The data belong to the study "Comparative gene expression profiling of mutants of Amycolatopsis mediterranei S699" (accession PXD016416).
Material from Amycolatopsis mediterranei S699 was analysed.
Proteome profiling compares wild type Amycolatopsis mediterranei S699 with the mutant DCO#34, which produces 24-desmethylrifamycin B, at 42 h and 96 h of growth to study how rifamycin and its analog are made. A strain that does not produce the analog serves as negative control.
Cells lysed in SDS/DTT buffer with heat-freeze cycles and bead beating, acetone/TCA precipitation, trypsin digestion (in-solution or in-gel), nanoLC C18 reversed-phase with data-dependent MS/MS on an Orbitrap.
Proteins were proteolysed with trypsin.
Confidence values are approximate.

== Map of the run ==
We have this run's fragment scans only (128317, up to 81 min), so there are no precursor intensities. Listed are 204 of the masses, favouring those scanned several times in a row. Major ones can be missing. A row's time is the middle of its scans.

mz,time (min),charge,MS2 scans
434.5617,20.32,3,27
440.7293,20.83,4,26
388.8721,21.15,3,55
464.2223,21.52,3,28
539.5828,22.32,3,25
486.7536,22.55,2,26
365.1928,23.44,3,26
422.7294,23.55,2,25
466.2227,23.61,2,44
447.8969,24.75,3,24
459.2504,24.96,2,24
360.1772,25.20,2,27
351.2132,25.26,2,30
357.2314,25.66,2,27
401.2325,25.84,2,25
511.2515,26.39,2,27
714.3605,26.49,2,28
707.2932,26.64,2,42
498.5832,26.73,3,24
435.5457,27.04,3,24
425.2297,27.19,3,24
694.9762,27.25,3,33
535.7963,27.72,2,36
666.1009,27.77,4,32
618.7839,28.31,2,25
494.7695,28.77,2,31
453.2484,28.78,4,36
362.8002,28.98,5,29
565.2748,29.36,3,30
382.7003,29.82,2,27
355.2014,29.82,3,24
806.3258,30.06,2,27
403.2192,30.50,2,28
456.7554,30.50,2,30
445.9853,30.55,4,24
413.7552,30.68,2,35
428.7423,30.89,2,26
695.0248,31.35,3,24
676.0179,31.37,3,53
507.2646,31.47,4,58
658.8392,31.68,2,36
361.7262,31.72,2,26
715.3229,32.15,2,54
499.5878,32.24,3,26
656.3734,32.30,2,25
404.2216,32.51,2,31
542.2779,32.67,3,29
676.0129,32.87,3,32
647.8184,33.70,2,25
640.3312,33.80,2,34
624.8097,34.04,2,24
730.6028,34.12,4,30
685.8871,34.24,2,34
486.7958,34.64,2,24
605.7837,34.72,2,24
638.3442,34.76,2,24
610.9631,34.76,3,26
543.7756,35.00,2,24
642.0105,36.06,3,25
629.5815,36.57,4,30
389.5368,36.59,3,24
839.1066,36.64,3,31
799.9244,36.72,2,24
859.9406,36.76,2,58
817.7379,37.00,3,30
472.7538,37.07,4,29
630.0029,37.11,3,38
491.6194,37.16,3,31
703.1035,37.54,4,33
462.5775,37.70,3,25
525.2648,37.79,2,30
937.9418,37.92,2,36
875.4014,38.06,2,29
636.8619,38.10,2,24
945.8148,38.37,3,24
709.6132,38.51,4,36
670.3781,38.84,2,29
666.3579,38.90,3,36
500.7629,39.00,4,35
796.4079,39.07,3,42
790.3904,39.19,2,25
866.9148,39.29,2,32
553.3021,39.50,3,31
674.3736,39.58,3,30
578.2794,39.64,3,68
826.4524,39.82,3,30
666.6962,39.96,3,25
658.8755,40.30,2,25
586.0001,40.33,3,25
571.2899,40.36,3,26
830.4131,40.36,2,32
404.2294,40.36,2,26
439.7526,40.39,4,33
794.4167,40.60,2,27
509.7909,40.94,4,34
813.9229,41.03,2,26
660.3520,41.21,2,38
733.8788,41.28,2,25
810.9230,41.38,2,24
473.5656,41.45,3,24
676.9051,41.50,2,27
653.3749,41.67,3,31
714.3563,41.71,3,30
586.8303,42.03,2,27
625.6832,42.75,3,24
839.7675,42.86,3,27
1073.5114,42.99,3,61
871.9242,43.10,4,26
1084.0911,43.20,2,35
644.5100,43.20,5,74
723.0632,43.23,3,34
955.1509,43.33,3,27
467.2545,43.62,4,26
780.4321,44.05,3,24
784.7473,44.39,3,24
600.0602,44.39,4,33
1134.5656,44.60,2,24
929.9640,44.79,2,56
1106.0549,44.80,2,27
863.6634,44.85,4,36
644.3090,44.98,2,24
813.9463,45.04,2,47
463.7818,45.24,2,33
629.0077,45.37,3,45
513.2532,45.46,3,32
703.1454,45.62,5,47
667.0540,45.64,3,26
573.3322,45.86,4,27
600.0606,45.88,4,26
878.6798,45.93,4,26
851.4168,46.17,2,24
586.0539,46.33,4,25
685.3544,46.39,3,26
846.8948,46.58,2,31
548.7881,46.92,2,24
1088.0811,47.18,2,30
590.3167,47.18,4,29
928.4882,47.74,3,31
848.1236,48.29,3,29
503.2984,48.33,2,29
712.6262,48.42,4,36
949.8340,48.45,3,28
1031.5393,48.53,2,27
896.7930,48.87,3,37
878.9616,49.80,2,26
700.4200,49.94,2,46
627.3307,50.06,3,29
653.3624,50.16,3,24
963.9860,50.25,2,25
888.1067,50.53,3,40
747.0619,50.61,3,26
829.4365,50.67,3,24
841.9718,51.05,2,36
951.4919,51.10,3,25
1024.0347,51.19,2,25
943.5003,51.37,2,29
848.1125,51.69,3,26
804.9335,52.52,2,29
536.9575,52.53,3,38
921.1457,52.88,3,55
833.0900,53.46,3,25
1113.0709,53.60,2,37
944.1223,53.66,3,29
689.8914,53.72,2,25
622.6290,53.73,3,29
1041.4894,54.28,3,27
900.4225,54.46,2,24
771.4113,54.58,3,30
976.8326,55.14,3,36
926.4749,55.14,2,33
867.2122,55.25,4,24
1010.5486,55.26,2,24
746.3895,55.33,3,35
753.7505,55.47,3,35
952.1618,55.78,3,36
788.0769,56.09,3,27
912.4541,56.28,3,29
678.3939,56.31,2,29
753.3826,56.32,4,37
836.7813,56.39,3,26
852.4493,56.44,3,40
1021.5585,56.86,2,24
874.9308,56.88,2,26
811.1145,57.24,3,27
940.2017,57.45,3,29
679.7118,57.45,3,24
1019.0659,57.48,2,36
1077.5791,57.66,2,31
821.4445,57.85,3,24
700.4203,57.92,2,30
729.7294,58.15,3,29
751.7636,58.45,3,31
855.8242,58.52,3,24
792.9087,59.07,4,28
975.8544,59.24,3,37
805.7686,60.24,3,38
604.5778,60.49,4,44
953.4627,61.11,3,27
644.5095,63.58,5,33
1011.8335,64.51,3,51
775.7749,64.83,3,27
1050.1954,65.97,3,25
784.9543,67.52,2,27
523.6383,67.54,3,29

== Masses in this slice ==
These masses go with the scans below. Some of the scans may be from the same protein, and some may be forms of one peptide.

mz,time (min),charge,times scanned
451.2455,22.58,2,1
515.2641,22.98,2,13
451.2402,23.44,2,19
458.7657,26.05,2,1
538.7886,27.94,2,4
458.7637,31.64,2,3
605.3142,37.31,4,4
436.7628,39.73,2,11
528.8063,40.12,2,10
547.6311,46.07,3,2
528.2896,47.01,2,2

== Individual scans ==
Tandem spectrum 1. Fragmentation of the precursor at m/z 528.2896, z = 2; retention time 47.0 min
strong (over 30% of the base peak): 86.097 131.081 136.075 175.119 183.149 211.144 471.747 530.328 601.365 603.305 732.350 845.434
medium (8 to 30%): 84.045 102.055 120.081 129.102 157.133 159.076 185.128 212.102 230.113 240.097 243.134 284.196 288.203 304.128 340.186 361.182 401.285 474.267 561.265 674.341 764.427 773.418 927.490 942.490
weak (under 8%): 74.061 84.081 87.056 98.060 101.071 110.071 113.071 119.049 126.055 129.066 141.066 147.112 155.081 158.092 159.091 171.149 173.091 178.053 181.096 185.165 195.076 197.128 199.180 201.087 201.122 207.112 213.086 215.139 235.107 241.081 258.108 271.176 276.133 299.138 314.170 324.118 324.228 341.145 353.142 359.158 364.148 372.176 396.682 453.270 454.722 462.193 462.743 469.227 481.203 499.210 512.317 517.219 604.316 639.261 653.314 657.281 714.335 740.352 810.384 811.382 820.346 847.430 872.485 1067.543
Proposed peptide: LPLEELGER
Estimated confidence: near certain
From: LacI family transcriptional regulator (RAM_35590, A0A9R0P3N1)
Marked peaks:
y8++: 471.75
immonium L/I: 86.10
y6: 732.35
y7: 845.43
a2: 183.15
b2: 211.14
y1: 175.12
y5: 603.31
y8: 942.49
y4: 474.27
y3: 361.18
immonium E: 102.06
immonium E-H2O: 84.05
internal LE: 243.13
internal PLE: 340.19
internal PLEE: 469.23
internal LE-CO: 215.14
y6-H2O: 714.34
y1-NH3: 158.09
y8-H2O++: 462.74
b3: 324.23
b4: 453.27
internal LEE: 372.18

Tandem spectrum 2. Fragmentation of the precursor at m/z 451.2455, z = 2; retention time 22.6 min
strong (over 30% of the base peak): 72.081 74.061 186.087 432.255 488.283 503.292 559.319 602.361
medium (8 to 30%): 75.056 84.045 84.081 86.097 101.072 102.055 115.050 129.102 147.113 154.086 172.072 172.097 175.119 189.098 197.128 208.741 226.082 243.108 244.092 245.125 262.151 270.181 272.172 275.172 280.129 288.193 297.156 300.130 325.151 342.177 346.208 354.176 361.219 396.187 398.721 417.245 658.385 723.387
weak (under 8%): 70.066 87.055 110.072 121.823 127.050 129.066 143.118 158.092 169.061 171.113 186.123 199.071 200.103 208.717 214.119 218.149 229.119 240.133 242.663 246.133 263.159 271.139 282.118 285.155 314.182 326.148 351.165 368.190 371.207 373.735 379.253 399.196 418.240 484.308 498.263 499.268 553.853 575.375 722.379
Proposed peptide: GGGQVAAVSR
Estimated confidence: near certain
From: LacI family transcriptional regulator (RAM_35590, A0A9R0P3N1)
Marked peaks:
y5: 503.29
y6: 602.36
immonium V: 72.08
y4: 432.26
immonium Q-NH3: 84.05
y1: 175.12
b4: 300.13
y3: 361.22
y2: 262.15
b2: 115.05
b3: 172.07
internal GGQV: 342.18
internal GGQ: 243.11
immonium Q: 101.07
y2-NH3: 245.13
b4-H2O: 282.12
b5: 399.20
internal GQV: 285.16
y1-NH3: 158.09
a2: 87.06

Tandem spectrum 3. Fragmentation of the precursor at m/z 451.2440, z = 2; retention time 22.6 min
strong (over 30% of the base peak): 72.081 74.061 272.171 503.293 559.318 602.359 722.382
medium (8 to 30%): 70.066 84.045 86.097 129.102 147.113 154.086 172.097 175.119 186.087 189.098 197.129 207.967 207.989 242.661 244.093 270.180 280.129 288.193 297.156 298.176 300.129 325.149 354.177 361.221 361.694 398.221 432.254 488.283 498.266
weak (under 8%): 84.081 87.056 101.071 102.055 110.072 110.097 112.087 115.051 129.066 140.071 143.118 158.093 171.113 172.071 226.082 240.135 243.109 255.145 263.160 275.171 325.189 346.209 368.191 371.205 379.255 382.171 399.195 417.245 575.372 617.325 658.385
Same precursor as scan 2 and at about the same time. The peaks in common include scan 2's b3, b4, b5, y1, y3, y4, y5 and y6.
Proposed peptide: GGGQVAAVSR
Estimated confidence: very likely
From: LacI family transcriptional regulator (RAM_35590, A0A9R0P3N1)
Marked peaks:
y5: 503.29
y6: 602.36
immonium V: 72.08
y4: 432.25
y1: 175.12
immonium Q-NH3: 84.05
b4: 300.13
y3: 361.22
a2: 87.06
immonium Q: 101.07
b3: 172.07
b5: 399.20
b5-NH3: 382.17
a5: 371.21
internal GGQ: 243.11
b2: 115.05
y1-NH3: 158.09
immonium R-NH3: 112.09

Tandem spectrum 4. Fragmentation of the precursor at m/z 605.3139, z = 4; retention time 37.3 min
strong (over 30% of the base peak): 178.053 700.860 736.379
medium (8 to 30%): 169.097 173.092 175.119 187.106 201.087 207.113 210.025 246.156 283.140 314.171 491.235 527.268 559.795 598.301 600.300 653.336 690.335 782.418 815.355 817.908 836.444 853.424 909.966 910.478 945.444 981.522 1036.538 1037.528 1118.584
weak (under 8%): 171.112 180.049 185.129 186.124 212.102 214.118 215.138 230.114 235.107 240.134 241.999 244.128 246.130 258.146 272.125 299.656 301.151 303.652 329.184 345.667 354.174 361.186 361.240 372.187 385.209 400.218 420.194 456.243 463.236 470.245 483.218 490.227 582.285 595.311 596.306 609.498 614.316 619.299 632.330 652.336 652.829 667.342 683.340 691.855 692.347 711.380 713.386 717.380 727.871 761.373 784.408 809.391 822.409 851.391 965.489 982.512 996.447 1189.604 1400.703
Proposed peptide: VSAAAAELAYAPNAHAQALAGGTHR
Estimated confidence: near certain
From: LacI family transcriptional regulator (RAM_35590, A0A9R0P3N1)
Marked peaks:
y14++: 700.86
y15++: 736.38
y16++: 817.91
y17++: 853.42
y9: 910.48
y6: 598.30
y5: 527.27
internal AE-CO: 173.09
y10: 981.52
y1: 175.12
y21-H2O++: 1036.54
internal APN: 283.14
b7: 600.30
b2: 187.11
y11++: 559.80
y11: 1118.58
internal AE: 201.09
b2-H2O: 169.10
y3++: 207.11
y8: 782.42
y18++: 909.97
internal AEL: 314.17
internal PNAHA: 491.24
internal LA: 185.13
y19-H2O++: 965.49
internal AAE: 272.13
y7: 711.38
y14-NH3++: 692.35
y14: 1400.70
internal SAAA: 301.15
internal PNAH: 420.19
internal AY: 235.11
b3-H2O: 240.13
b8: 713.39
y13++: 652.34
internal AAA: 214.12
y12++: 595.31
b9: 784.41
b7-H2O: 582.29
internal SAA: 230.11
internal AAEL: 385.21
y12: 1189.60
internal PN: 212.10
internal APNA: 354.17
y15-NH3++: 727.87
y16-NH3++: 809.39
y14-H2O++: 691.86
y4: 470.25
b3: 258.15
b4: 329.18
b5: 400.22
y6++: 299.66

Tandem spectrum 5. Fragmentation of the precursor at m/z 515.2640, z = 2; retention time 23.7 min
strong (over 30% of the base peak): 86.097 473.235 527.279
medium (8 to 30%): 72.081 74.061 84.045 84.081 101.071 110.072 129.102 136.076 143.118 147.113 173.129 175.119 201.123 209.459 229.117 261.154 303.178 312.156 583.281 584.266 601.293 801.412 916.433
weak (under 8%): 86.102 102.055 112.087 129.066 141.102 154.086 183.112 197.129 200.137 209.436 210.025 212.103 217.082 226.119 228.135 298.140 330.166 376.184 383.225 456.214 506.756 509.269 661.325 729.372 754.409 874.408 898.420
Proposed peptide: IDTVQPDNK
Estimated confidence: near certain
From: LacI family transcriptional regulator (RAM_35590, A0A9R0P3N1)
Marked peaks:
immonium L/I: 86.10
y4: 473.24
y5-NH3: 584.27
y7: 801.41
y1-H2O: 129.10
a2: 201.12
b2: 229.12
immonium V: 72.08
y2: 261.15
immonium K-NH3: 84.08
immonium Q: 101.07
immonium T: 74.06
y1: 147.11
y5: 601.29
b3-H2O: 312.16
y8: 916.43
y5-H2O: 583.28
immonium Q-NH3: 84.05
b3: 330.17
p-NH3++: 506.76
internal QP: 226.12
y3: 376.18
internal VQ: 228.14
y4-NH3: 456.21
y8-H2O: 898.42
internal VQ-CO: 200.14
internal DT: 217.08

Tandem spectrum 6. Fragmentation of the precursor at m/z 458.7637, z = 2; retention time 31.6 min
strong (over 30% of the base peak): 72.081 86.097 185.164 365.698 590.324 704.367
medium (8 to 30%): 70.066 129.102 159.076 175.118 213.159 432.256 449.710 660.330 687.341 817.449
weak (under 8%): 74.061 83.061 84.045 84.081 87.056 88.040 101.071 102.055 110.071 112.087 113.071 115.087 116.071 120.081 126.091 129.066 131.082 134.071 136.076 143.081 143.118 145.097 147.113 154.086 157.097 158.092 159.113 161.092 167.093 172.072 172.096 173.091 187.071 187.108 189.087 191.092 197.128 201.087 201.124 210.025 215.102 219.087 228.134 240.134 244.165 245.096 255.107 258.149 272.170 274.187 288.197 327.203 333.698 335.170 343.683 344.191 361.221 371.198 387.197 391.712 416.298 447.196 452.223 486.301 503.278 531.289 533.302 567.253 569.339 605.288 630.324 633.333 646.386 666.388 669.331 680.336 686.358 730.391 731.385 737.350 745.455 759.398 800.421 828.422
Proposed peptide: VLNGTASVR
Estimated confidence: near certain
From: LacI family transcriptional regulator (RAM_35590, A0A9R0P3N1)
Marked peaks:
immonium V: 72.08
a2: 185.16
y7: 704.37
immonium L/I: 86.10
y6: 590.32
b2: 213.16
y1: 175.12
y7-NH3: 687.34
y4: 432.26
internal GT: 159.08
y8: 817.45
y5: 533.30
immonium T: 74.06
internal TA-CO: 145.10
immonium N: 87.06
y7-H2O: 686.36
internal LN: 228.13
internal TA: 173.09
y1-NH3: 158.09
y3: 361.22
internal GT-CO: 131.08
y8-NH3: 800.42
y7-H2O++: 343.68
immonium R-NH3: 112.09
internal SV: 187.11
internal NG: 172.07
internal SV-CO: 159.11
y5-H2O++: 258.15
y3-NH3: 344.19
b3: 327.20
y2: 274.19

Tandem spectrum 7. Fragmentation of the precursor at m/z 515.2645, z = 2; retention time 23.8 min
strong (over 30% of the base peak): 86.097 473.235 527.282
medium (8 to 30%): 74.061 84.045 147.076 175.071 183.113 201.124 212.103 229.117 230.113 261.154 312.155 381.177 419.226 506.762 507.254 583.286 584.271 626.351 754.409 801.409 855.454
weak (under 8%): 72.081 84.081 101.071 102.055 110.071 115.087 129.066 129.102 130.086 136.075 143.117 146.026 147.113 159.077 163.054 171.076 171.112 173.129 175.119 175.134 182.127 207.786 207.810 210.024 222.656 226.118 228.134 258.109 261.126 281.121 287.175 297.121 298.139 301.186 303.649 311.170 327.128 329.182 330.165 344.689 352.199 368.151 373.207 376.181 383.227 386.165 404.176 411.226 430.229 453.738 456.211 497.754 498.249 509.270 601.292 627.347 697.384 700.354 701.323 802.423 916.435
Same precursor as scan 5 and at about the same time. Shared peaks include scan 5's b3, y1, y2, y3, y4, y5, y7 and y8.
Proposed peptide: IDTVQPDNK
Estimated confidence: near certain
From: LacI family transcriptional regulator (RAM_35590, A0A9R0P3N1)
Marked peaks:
immonium L/I: 86.10
y4: 473.24
immonium T: 74.06
a2: 201.12
b2: 229.12
y5-NH3: 584.27
immonium Q-NH3: 84.05
y7: 801.41
y2: 261.15
b3-H2O: 312.16
y5-H2O: 583.29
y8: 916.44
immonium V: 72.08
y1-H2O: 129.10
y5: 601.29
y1: 147.11
immonium Q: 101.07
internal TVQ: 329.18
b3: 330.17
immonium K-NH3: 84.08
internal TVQ-H2O: 311.17
y6: 700.35
y4-NH3: 456.21
internal PDN: 327.13
y1-NH3: 130.09
b4-H2O: 411.23
y3: 376.18

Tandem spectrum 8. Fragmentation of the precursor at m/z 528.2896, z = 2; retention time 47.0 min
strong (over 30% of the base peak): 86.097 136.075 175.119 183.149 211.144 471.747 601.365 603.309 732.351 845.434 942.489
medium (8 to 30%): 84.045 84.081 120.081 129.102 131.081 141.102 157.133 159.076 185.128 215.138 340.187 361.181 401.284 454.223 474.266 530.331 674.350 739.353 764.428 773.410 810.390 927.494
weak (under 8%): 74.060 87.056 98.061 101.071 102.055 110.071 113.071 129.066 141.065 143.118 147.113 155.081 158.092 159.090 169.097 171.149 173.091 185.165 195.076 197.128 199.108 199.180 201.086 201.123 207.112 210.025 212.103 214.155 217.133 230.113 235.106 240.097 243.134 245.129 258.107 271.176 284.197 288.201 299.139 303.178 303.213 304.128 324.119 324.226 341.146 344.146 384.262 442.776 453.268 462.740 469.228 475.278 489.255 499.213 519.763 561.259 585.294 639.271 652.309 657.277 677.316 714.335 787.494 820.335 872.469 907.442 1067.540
The same precursor as scan 1 and at about the same time. Shared peaks include scan 1's y1, y3, y4, y5, y6, y7, y8 and y8++.
Proposed peptide: LPLEELGER
Estimated confidence: near certain
From: LacI family transcriptional regulator (RAM_35590, A0A9R0P3N1)
Marked peaks:
y8++: 471.75
immonium L/I: 86.10
y6: 732.35
y7: 845.43
a2: 183.15
b2: 211.14
y1: 175.12
y8: 942.49
y5: 603.31
y4: 474.27
y3: 361.18
internal PLE: 340.19
immonium E-H2O: 84.05
internal LE-CO: 215.14
y6-H2O: 714.34
internal LE: 243.13
internal PLEE: 469.23
immonium E: 102.06
y8-H2O++: 462.74
y1-NH3: 158.09
b3: 324.23
b4: 453.27
y5-H2O: 585.29

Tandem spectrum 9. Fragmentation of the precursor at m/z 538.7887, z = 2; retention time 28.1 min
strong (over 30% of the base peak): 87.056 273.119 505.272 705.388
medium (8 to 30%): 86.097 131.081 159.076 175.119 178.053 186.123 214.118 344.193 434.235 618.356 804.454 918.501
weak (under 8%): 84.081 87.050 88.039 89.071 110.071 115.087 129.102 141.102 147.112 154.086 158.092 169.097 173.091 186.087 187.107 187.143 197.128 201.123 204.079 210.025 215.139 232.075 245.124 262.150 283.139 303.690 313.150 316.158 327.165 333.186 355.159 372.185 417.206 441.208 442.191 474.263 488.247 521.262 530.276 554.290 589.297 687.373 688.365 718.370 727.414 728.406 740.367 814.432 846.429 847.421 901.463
Proposed peptide: SANVSLATASR
Estimated confidence: near certain
From: LacI family transcriptional regulator (RAM_35590, A0A9R0P3N1)
Marked peaks:
y7: 705.39
immonium N: 87.06
b3: 273.12
y5: 505.27
y6: 618.36
internal NV-CO: 186.12
b2: 159.08
a2: 131.08
y8: 804.45
y4: 434.24
y9: 918.50
y7-H2O++: 344.19
y1: 175.12
immonium L/I: 86.10
internal NV: 214.12
a3: 245.12
b4: 372.19
y3: 333.19
internal AN: 186.09
y7-H2O: 687.37
y2: 262.15
y7-NH3: 688.37
y9-NH3: 901.46
internal VS: 187.11
b5-NH3: 442.19
y3-NH3: 316.16
b6-H2O: 554.29
y4-NH3: 417.21
b4-NH3: 355.16
y1-NH3: 158.09
internal VS-H2O: 169.10
b5-H2O: 441.21
y5-NH3: 488.25
internal SL: 201.12
p-NH3++: 530.28
internal AT: 173.09

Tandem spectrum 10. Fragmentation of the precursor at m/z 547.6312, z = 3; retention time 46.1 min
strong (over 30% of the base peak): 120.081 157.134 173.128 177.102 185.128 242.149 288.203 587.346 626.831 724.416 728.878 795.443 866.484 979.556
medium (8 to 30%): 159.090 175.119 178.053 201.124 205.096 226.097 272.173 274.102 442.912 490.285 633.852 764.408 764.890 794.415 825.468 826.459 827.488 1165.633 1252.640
Proposed peptide: LAGFSGELAAHGIELR
Estimated confidence: near certain
From: LacI family transcriptional regulator (RAM_35590, A0A9R0P3N1)
Marked peaks:
a2: 157.13
y7: 795.44
y8: 866.48
b2: 185.13
immonium F: 120.08
y6: 724.42
y5: 587.35
y12++: 626.83
y2: 288.20
y14++: 728.88
b3: 242.15
internal GF-CO: 177.10
y9: 979.56
y1: 175.12
y15++: 764.41
y9++: 490.29
y11: 1165.63
internal GF: 205.10
internal SGE: 274.10
y12: 1252.64

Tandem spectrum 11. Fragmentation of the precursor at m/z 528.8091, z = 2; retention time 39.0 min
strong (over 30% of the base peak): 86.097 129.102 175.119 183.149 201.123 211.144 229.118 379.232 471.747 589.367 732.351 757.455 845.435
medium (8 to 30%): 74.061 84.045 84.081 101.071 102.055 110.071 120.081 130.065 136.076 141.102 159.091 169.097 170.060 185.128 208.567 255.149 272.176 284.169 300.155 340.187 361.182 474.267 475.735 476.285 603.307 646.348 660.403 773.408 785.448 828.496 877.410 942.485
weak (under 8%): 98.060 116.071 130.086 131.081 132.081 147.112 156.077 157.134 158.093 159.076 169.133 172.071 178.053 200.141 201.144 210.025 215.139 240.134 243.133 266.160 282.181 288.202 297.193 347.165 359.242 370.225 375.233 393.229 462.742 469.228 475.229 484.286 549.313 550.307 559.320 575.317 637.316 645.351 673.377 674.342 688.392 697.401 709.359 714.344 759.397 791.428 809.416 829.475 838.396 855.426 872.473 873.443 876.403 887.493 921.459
Proposed peptide: DLAPALTTVR
Estimated confidence: very likely
From: LacI family transcriptional regulator (RAM_35590, A0A9R0P3N1)
Marked peaks:
y7: 757.46
immonium L/I: 86.10
a2: 201.12
b2: 229.12
y7++: 379.23
y1: 175.12
y5: 589.37
y6: 660.40
immonium T: 74.06
y4: 476.29
y8: 828.50
b3: 300.16
internal APA: 240.13
internal LAP: 282.18
y3: 375.23
y1-NH3: 158.09
y7-H2O++: 370.23

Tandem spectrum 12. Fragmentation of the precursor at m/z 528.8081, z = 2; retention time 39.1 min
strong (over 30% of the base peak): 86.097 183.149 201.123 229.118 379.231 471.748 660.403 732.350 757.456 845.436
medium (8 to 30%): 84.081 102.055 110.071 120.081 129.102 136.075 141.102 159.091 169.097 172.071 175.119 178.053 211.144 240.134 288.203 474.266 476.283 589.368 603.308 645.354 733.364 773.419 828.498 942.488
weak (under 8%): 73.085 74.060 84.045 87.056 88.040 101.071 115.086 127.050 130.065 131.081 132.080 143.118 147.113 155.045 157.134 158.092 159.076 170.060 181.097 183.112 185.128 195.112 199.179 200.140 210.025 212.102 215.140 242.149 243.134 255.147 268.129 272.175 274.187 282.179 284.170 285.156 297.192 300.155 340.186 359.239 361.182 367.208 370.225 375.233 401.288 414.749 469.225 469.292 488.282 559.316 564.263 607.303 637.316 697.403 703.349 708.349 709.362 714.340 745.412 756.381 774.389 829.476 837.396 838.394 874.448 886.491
The same precursor as scan 11 and at about the same time. The peaks in common include that scan's y1, y3, y4, y5, y6, y7, y7++ and y8.
Proposed peptide: DLAPALTTVR
Estimated confidence: near certain
From: LacI family transcriptional regulator (RAM_35590, A0A9R0P3N1)
Marked peaks:
y7: 757.46
a2: 201.12
b2: 229.12
immonium L/I: 86.10
y7++: 379.23
y6: 660.40
y1: 175.12
y5: 589.37
internal AP: 169.10
y4: 476.28
y8: 828.50
internal AP-CO: 141.10
internal APA: 240.13
b3: 300.16
internal LAP: 282.18
y3: 375.23
y1-NH3: 158.09
y8++: 414.75
a1: 88.04
internal LA-CO: 157.13
immonium T: 74.06
internal LA: 185.13
y7-H2O++: 370.23
internal LT: 215.14
y2: 274.19
Another precursor seems to contribute: GNLQDELLR (2+), giving b2 172.07, b3 285.16, y2 288.20, y3 401.29, y5 645.35, y6 773.42

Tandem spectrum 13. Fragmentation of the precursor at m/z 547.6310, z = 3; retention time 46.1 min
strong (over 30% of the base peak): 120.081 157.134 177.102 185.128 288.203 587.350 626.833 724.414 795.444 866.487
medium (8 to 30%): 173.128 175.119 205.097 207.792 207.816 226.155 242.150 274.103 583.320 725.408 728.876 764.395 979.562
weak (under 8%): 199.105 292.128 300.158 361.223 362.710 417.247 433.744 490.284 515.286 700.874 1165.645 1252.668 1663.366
The same precursor as scan 10 and at about the same time. Shared peaks include that scan's y7, y8, y9, y9++, y11, y12++, y14++ and y15++.
Proposed peptide: LAGFSGELAAHGIELR
Estimated confidence: near certain
From: LacI family transcriptional regulator (RAM_35590, A0A9R0P3N1)
Marked peaks:
a2: 157.13
b2: 185.13
y7: 795.44
y8: 866.49
immonium F: 120.08
y6: 724.41
y5: 587.35
y2: 288.20
y12++: 626.83
internal GF-CO: 177.10
y9: 979.56
b3: 242.15
y14++: 728.88
y11++: 583.32
y1: 175.12
internal SGE: 274.10
y15++: 764.40
internal GF: 205.10
y9++: 490.28
y11: 1165.65
y3: 417.25
y6++: 362.71
y12: 1252.67
internal GEL: 300.16
y8++: 433.74
internal GFS: 292.13

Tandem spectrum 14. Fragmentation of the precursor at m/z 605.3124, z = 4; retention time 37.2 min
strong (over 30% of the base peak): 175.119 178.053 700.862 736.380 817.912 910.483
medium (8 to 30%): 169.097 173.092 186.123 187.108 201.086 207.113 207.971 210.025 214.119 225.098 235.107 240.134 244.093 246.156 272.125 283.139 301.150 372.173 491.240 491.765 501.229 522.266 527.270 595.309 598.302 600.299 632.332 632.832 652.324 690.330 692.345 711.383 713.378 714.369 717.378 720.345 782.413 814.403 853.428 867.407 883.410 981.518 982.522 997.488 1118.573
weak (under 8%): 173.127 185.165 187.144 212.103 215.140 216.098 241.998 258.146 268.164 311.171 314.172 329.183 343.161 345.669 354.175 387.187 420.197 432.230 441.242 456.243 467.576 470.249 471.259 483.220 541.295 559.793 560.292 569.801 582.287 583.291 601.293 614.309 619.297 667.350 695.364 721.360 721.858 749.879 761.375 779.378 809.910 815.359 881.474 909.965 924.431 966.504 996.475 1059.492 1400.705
Same precursor as scan 4 and at about the same time. Shared peaks include scan 4's y12++, y13++, y14, y14++, y15++, y16++, y17++ and y18++.
Proposed peptide: VSAAAAELAYAPNAHAQALAGGTHR
Estimated confidence: near certain
From: LacI family transcriptional regulator (RAM_35590, A0A9R0P3N1)
Marked peaks:
y14++: 700.86
y15++: 736.38
y16++: 817.91
y9: 910.48
y1: 175.12
y8: 782.41
y6: 598.30
y5: 527.27
y17++: 853.43
y10 M+1: 982.52
b2: 187.11
y10: 981.52
b7: 600.30
internal AE: 201.09
b3-H2O: 240.13
y7: 711.38
y14-NH3++: 692.35
y11: 1118.57
internal APN: 283.14
b2-H2O: 169.10
y3++: 207.11
y13++: 652.32
internal AY: 235.11
y12++: 595.31
b8: 713.38
internal AAA: 214.12
internal AAE: 272.13
internal AE-CO: 173.09
internal SAAA: 301.15
internal AAAE: 343.16
b4: 329.18
internal PN: 212.10
y18++: 909.97
y11++: 559.79
internal APNA: 354.18
y4: 470.25
internal PNAH: 420.20
b6: 471.26
b4-H2O: 311.17
b3: 258.15
internal PNAHAQ: 619.30
b7-H2O: 582.29
b17-H2O++: 809.91
b8-H2O: 695.36
y14: 1400.71
internal AEL: 314.17
y14+++: 467.58
internal GGT: 216.10

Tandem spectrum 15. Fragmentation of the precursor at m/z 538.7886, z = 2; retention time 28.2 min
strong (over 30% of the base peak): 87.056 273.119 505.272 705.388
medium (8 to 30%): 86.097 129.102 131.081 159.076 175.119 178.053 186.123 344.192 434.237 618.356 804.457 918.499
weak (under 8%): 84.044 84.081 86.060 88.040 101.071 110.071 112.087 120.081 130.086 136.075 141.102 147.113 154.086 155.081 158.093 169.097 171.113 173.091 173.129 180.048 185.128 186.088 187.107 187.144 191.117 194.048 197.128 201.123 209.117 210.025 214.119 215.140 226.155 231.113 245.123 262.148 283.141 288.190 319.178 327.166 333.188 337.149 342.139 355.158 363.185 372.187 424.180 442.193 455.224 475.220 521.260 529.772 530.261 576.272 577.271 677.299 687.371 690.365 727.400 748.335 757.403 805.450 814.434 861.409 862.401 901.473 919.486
The same precursor as scan 9 and at about the same time. Recurring here: scan 9's y2, y3, y4, y5, y6, y7, y8 and y9.
Proposed peptide: SANVSLATASR
Estimated confidence: near certain
From: LacI family transcriptional regulator (RAM_35590, A0A9R0P3N1)
Marked peaks:
y7: 705.39
immonium N: 87.06
b3: 273.12
y5: 505.27
y6: 618.36
internal NV-CO: 186.12
y8: 804.46
a2: 131.08
b2: 159.08
immonium L/I: 86.10
y4: 434.24
y9: 918.50
y1: 175.12
y7-H2O++: 344.19
internal NV: 214.12
b4: 372.19
a3: 245.12
y2: 262.15
y7-H2O: 687.37
y3: 333.19
internal VS-H2O: 169.10
b4-NH3: 355.16
b5-NH3: 442.19
y9-NH3: 901.47
internal AN: 186.09
internal VS: 187.11
internal SL: 201.12
y1-NH3: 158.09
internal LA: 185.13
internal AT-H2O: 155.08
immonium R-NH3: 112.09
internal AT: 173.09
internal SL-CO: 173.13

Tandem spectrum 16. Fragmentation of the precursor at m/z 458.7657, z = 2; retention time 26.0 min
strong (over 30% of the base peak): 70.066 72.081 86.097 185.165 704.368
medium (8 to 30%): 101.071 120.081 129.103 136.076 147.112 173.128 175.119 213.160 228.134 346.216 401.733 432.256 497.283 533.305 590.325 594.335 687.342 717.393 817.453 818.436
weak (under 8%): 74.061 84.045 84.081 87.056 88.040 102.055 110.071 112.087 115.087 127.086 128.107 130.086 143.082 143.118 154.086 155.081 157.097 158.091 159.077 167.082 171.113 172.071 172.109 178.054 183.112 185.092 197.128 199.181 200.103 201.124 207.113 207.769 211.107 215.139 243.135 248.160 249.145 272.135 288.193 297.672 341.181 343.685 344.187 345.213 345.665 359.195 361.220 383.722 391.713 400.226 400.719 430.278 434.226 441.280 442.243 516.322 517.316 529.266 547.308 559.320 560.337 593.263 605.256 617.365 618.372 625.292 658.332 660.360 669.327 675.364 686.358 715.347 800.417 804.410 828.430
The same precursor as scan 6, but 6 min earlier. Recurring here: scan 6's b2, y1, y3, y4, y5, y6, y7 and y8.
Proposed peptide: VLNGTASVR
Estimated confidence: near certain
From: LacI family transcriptional regulator (RAM_35590, A0A9R0P3N1)
Marked peaks:
immonium V: 72.08
y7: 704.37
immonium L/I: 86.10
a2: 185.17
b2: 213.16
y6: 590.33
y1: 175.12
y7-NH3: 687.34
y4: 432.26
y8: 817.45
y5: 533.31
internal LN: 228.13
y8-H2O++: 400.23
immonium T: 74.06
y7-H2O: 686.36
immonium N: 87.06
y3: 361.22
internal GT: 159.08
y1-NH3: 158.09
immonium R-NH3: 112.09
internal NG: 172.07
y8-NH3++: 400.72
y7-H2O++: 343.69
Another precursor seems to contribute: VTGTEAALR (2+), giving b2 201.12, b4 359.20, y4 430.28, y5 559.32, y7 717.39, y8 818.44

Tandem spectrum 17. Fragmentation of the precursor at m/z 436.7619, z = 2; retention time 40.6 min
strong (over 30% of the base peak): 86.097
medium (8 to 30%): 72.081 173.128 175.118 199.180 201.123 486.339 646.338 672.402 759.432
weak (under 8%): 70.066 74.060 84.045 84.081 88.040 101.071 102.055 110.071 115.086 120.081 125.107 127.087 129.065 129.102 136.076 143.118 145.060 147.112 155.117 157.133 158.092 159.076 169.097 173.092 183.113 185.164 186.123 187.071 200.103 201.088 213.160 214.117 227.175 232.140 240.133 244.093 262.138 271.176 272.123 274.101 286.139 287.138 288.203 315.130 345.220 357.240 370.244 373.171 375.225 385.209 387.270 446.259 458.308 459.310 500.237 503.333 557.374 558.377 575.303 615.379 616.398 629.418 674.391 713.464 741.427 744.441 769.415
Proposed peptide: LSGEVVLR
Estimated confidence: near certain
From: LacI family transcriptional regulator (RAM_35590, A0A9R0P3N1)
Marked peaks:
immonium L/I: 86.10
y6: 672.40
y7: 759.43
a2: 173.13
immonium V: 72.08
b2: 201.12
y1: 175.12
y4: 486.34
y3: 387.27
y2: 288.20
internal VL-CO: 185.16
b3-H2O: 240.13
internal GEV: 286.14
internal GE: 187.07
y5: 615.38
internal GEVV: 385.21
internal SGE: 274.10
immonium E: 102.06
y7-H2O: 741.43
b2-H2O: 183.11
immonium E-H2O: 84.05
internal VL: 213.16
y1-NH3: 158.09
y2-NH3: 271.18
internal SGEV: 373.17
internal GE-CO: 159.08
y3-NH3: 370.24
internal SG: 145.06

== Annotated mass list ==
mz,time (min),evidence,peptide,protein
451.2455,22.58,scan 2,GGGQVAAVSR,LacI family transcriptional regulator (A0A9R0P3N1)
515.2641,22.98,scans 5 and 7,IDTVQPDNK,LacI family transcriptional regulator (A0A9R0P3N1)
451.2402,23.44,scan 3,GGGQVAAVSR,LacI family transcriptional regulator (A0A9R0P3N1)
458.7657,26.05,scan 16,VLNGTASVR,LacI family transcriptional regulator (A0A9R0P3N1)
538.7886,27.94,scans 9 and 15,SANVSLATASR,LacI family transcriptional regulator (A0A9R0P3N1)
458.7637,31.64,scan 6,VLNGTASVR,LacI family transcriptional regulator (A0A9R0P3N1)
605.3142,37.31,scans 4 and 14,VSAAAAELAYAPNAHAQALAGGTHR,LacI family transcriptional regulator (A0A9R0P3N1)
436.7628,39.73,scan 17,LSGEVVLR,LacI family transcriptional regulator (A0A9R0P3N1)
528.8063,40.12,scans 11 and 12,DLAPALTTVR,LacI family transcriptional regulator (A0A9R0P3N1)
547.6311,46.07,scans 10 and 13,LAGFSGELAAHGIELR,LacI family transcriptional regulator (A0A9R0P3N1)
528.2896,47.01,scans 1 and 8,LPLEELGER,LacI family transcriptional regulator (A0A9R0P3N1)

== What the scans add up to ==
- Scans 1, 2, 3, 4, 5, 6, 7, 8, 9, 10, 11, 12, 13, 14, 15, 16 and 17: 9 peptides of LacI family transcriptional regulator (RAM_35590, A0A9R0P3N1). These scans cover residues 15-34, 41-65, 150-159, 165-173, 207-222, 294-312 and 331-338 of its 346 residues.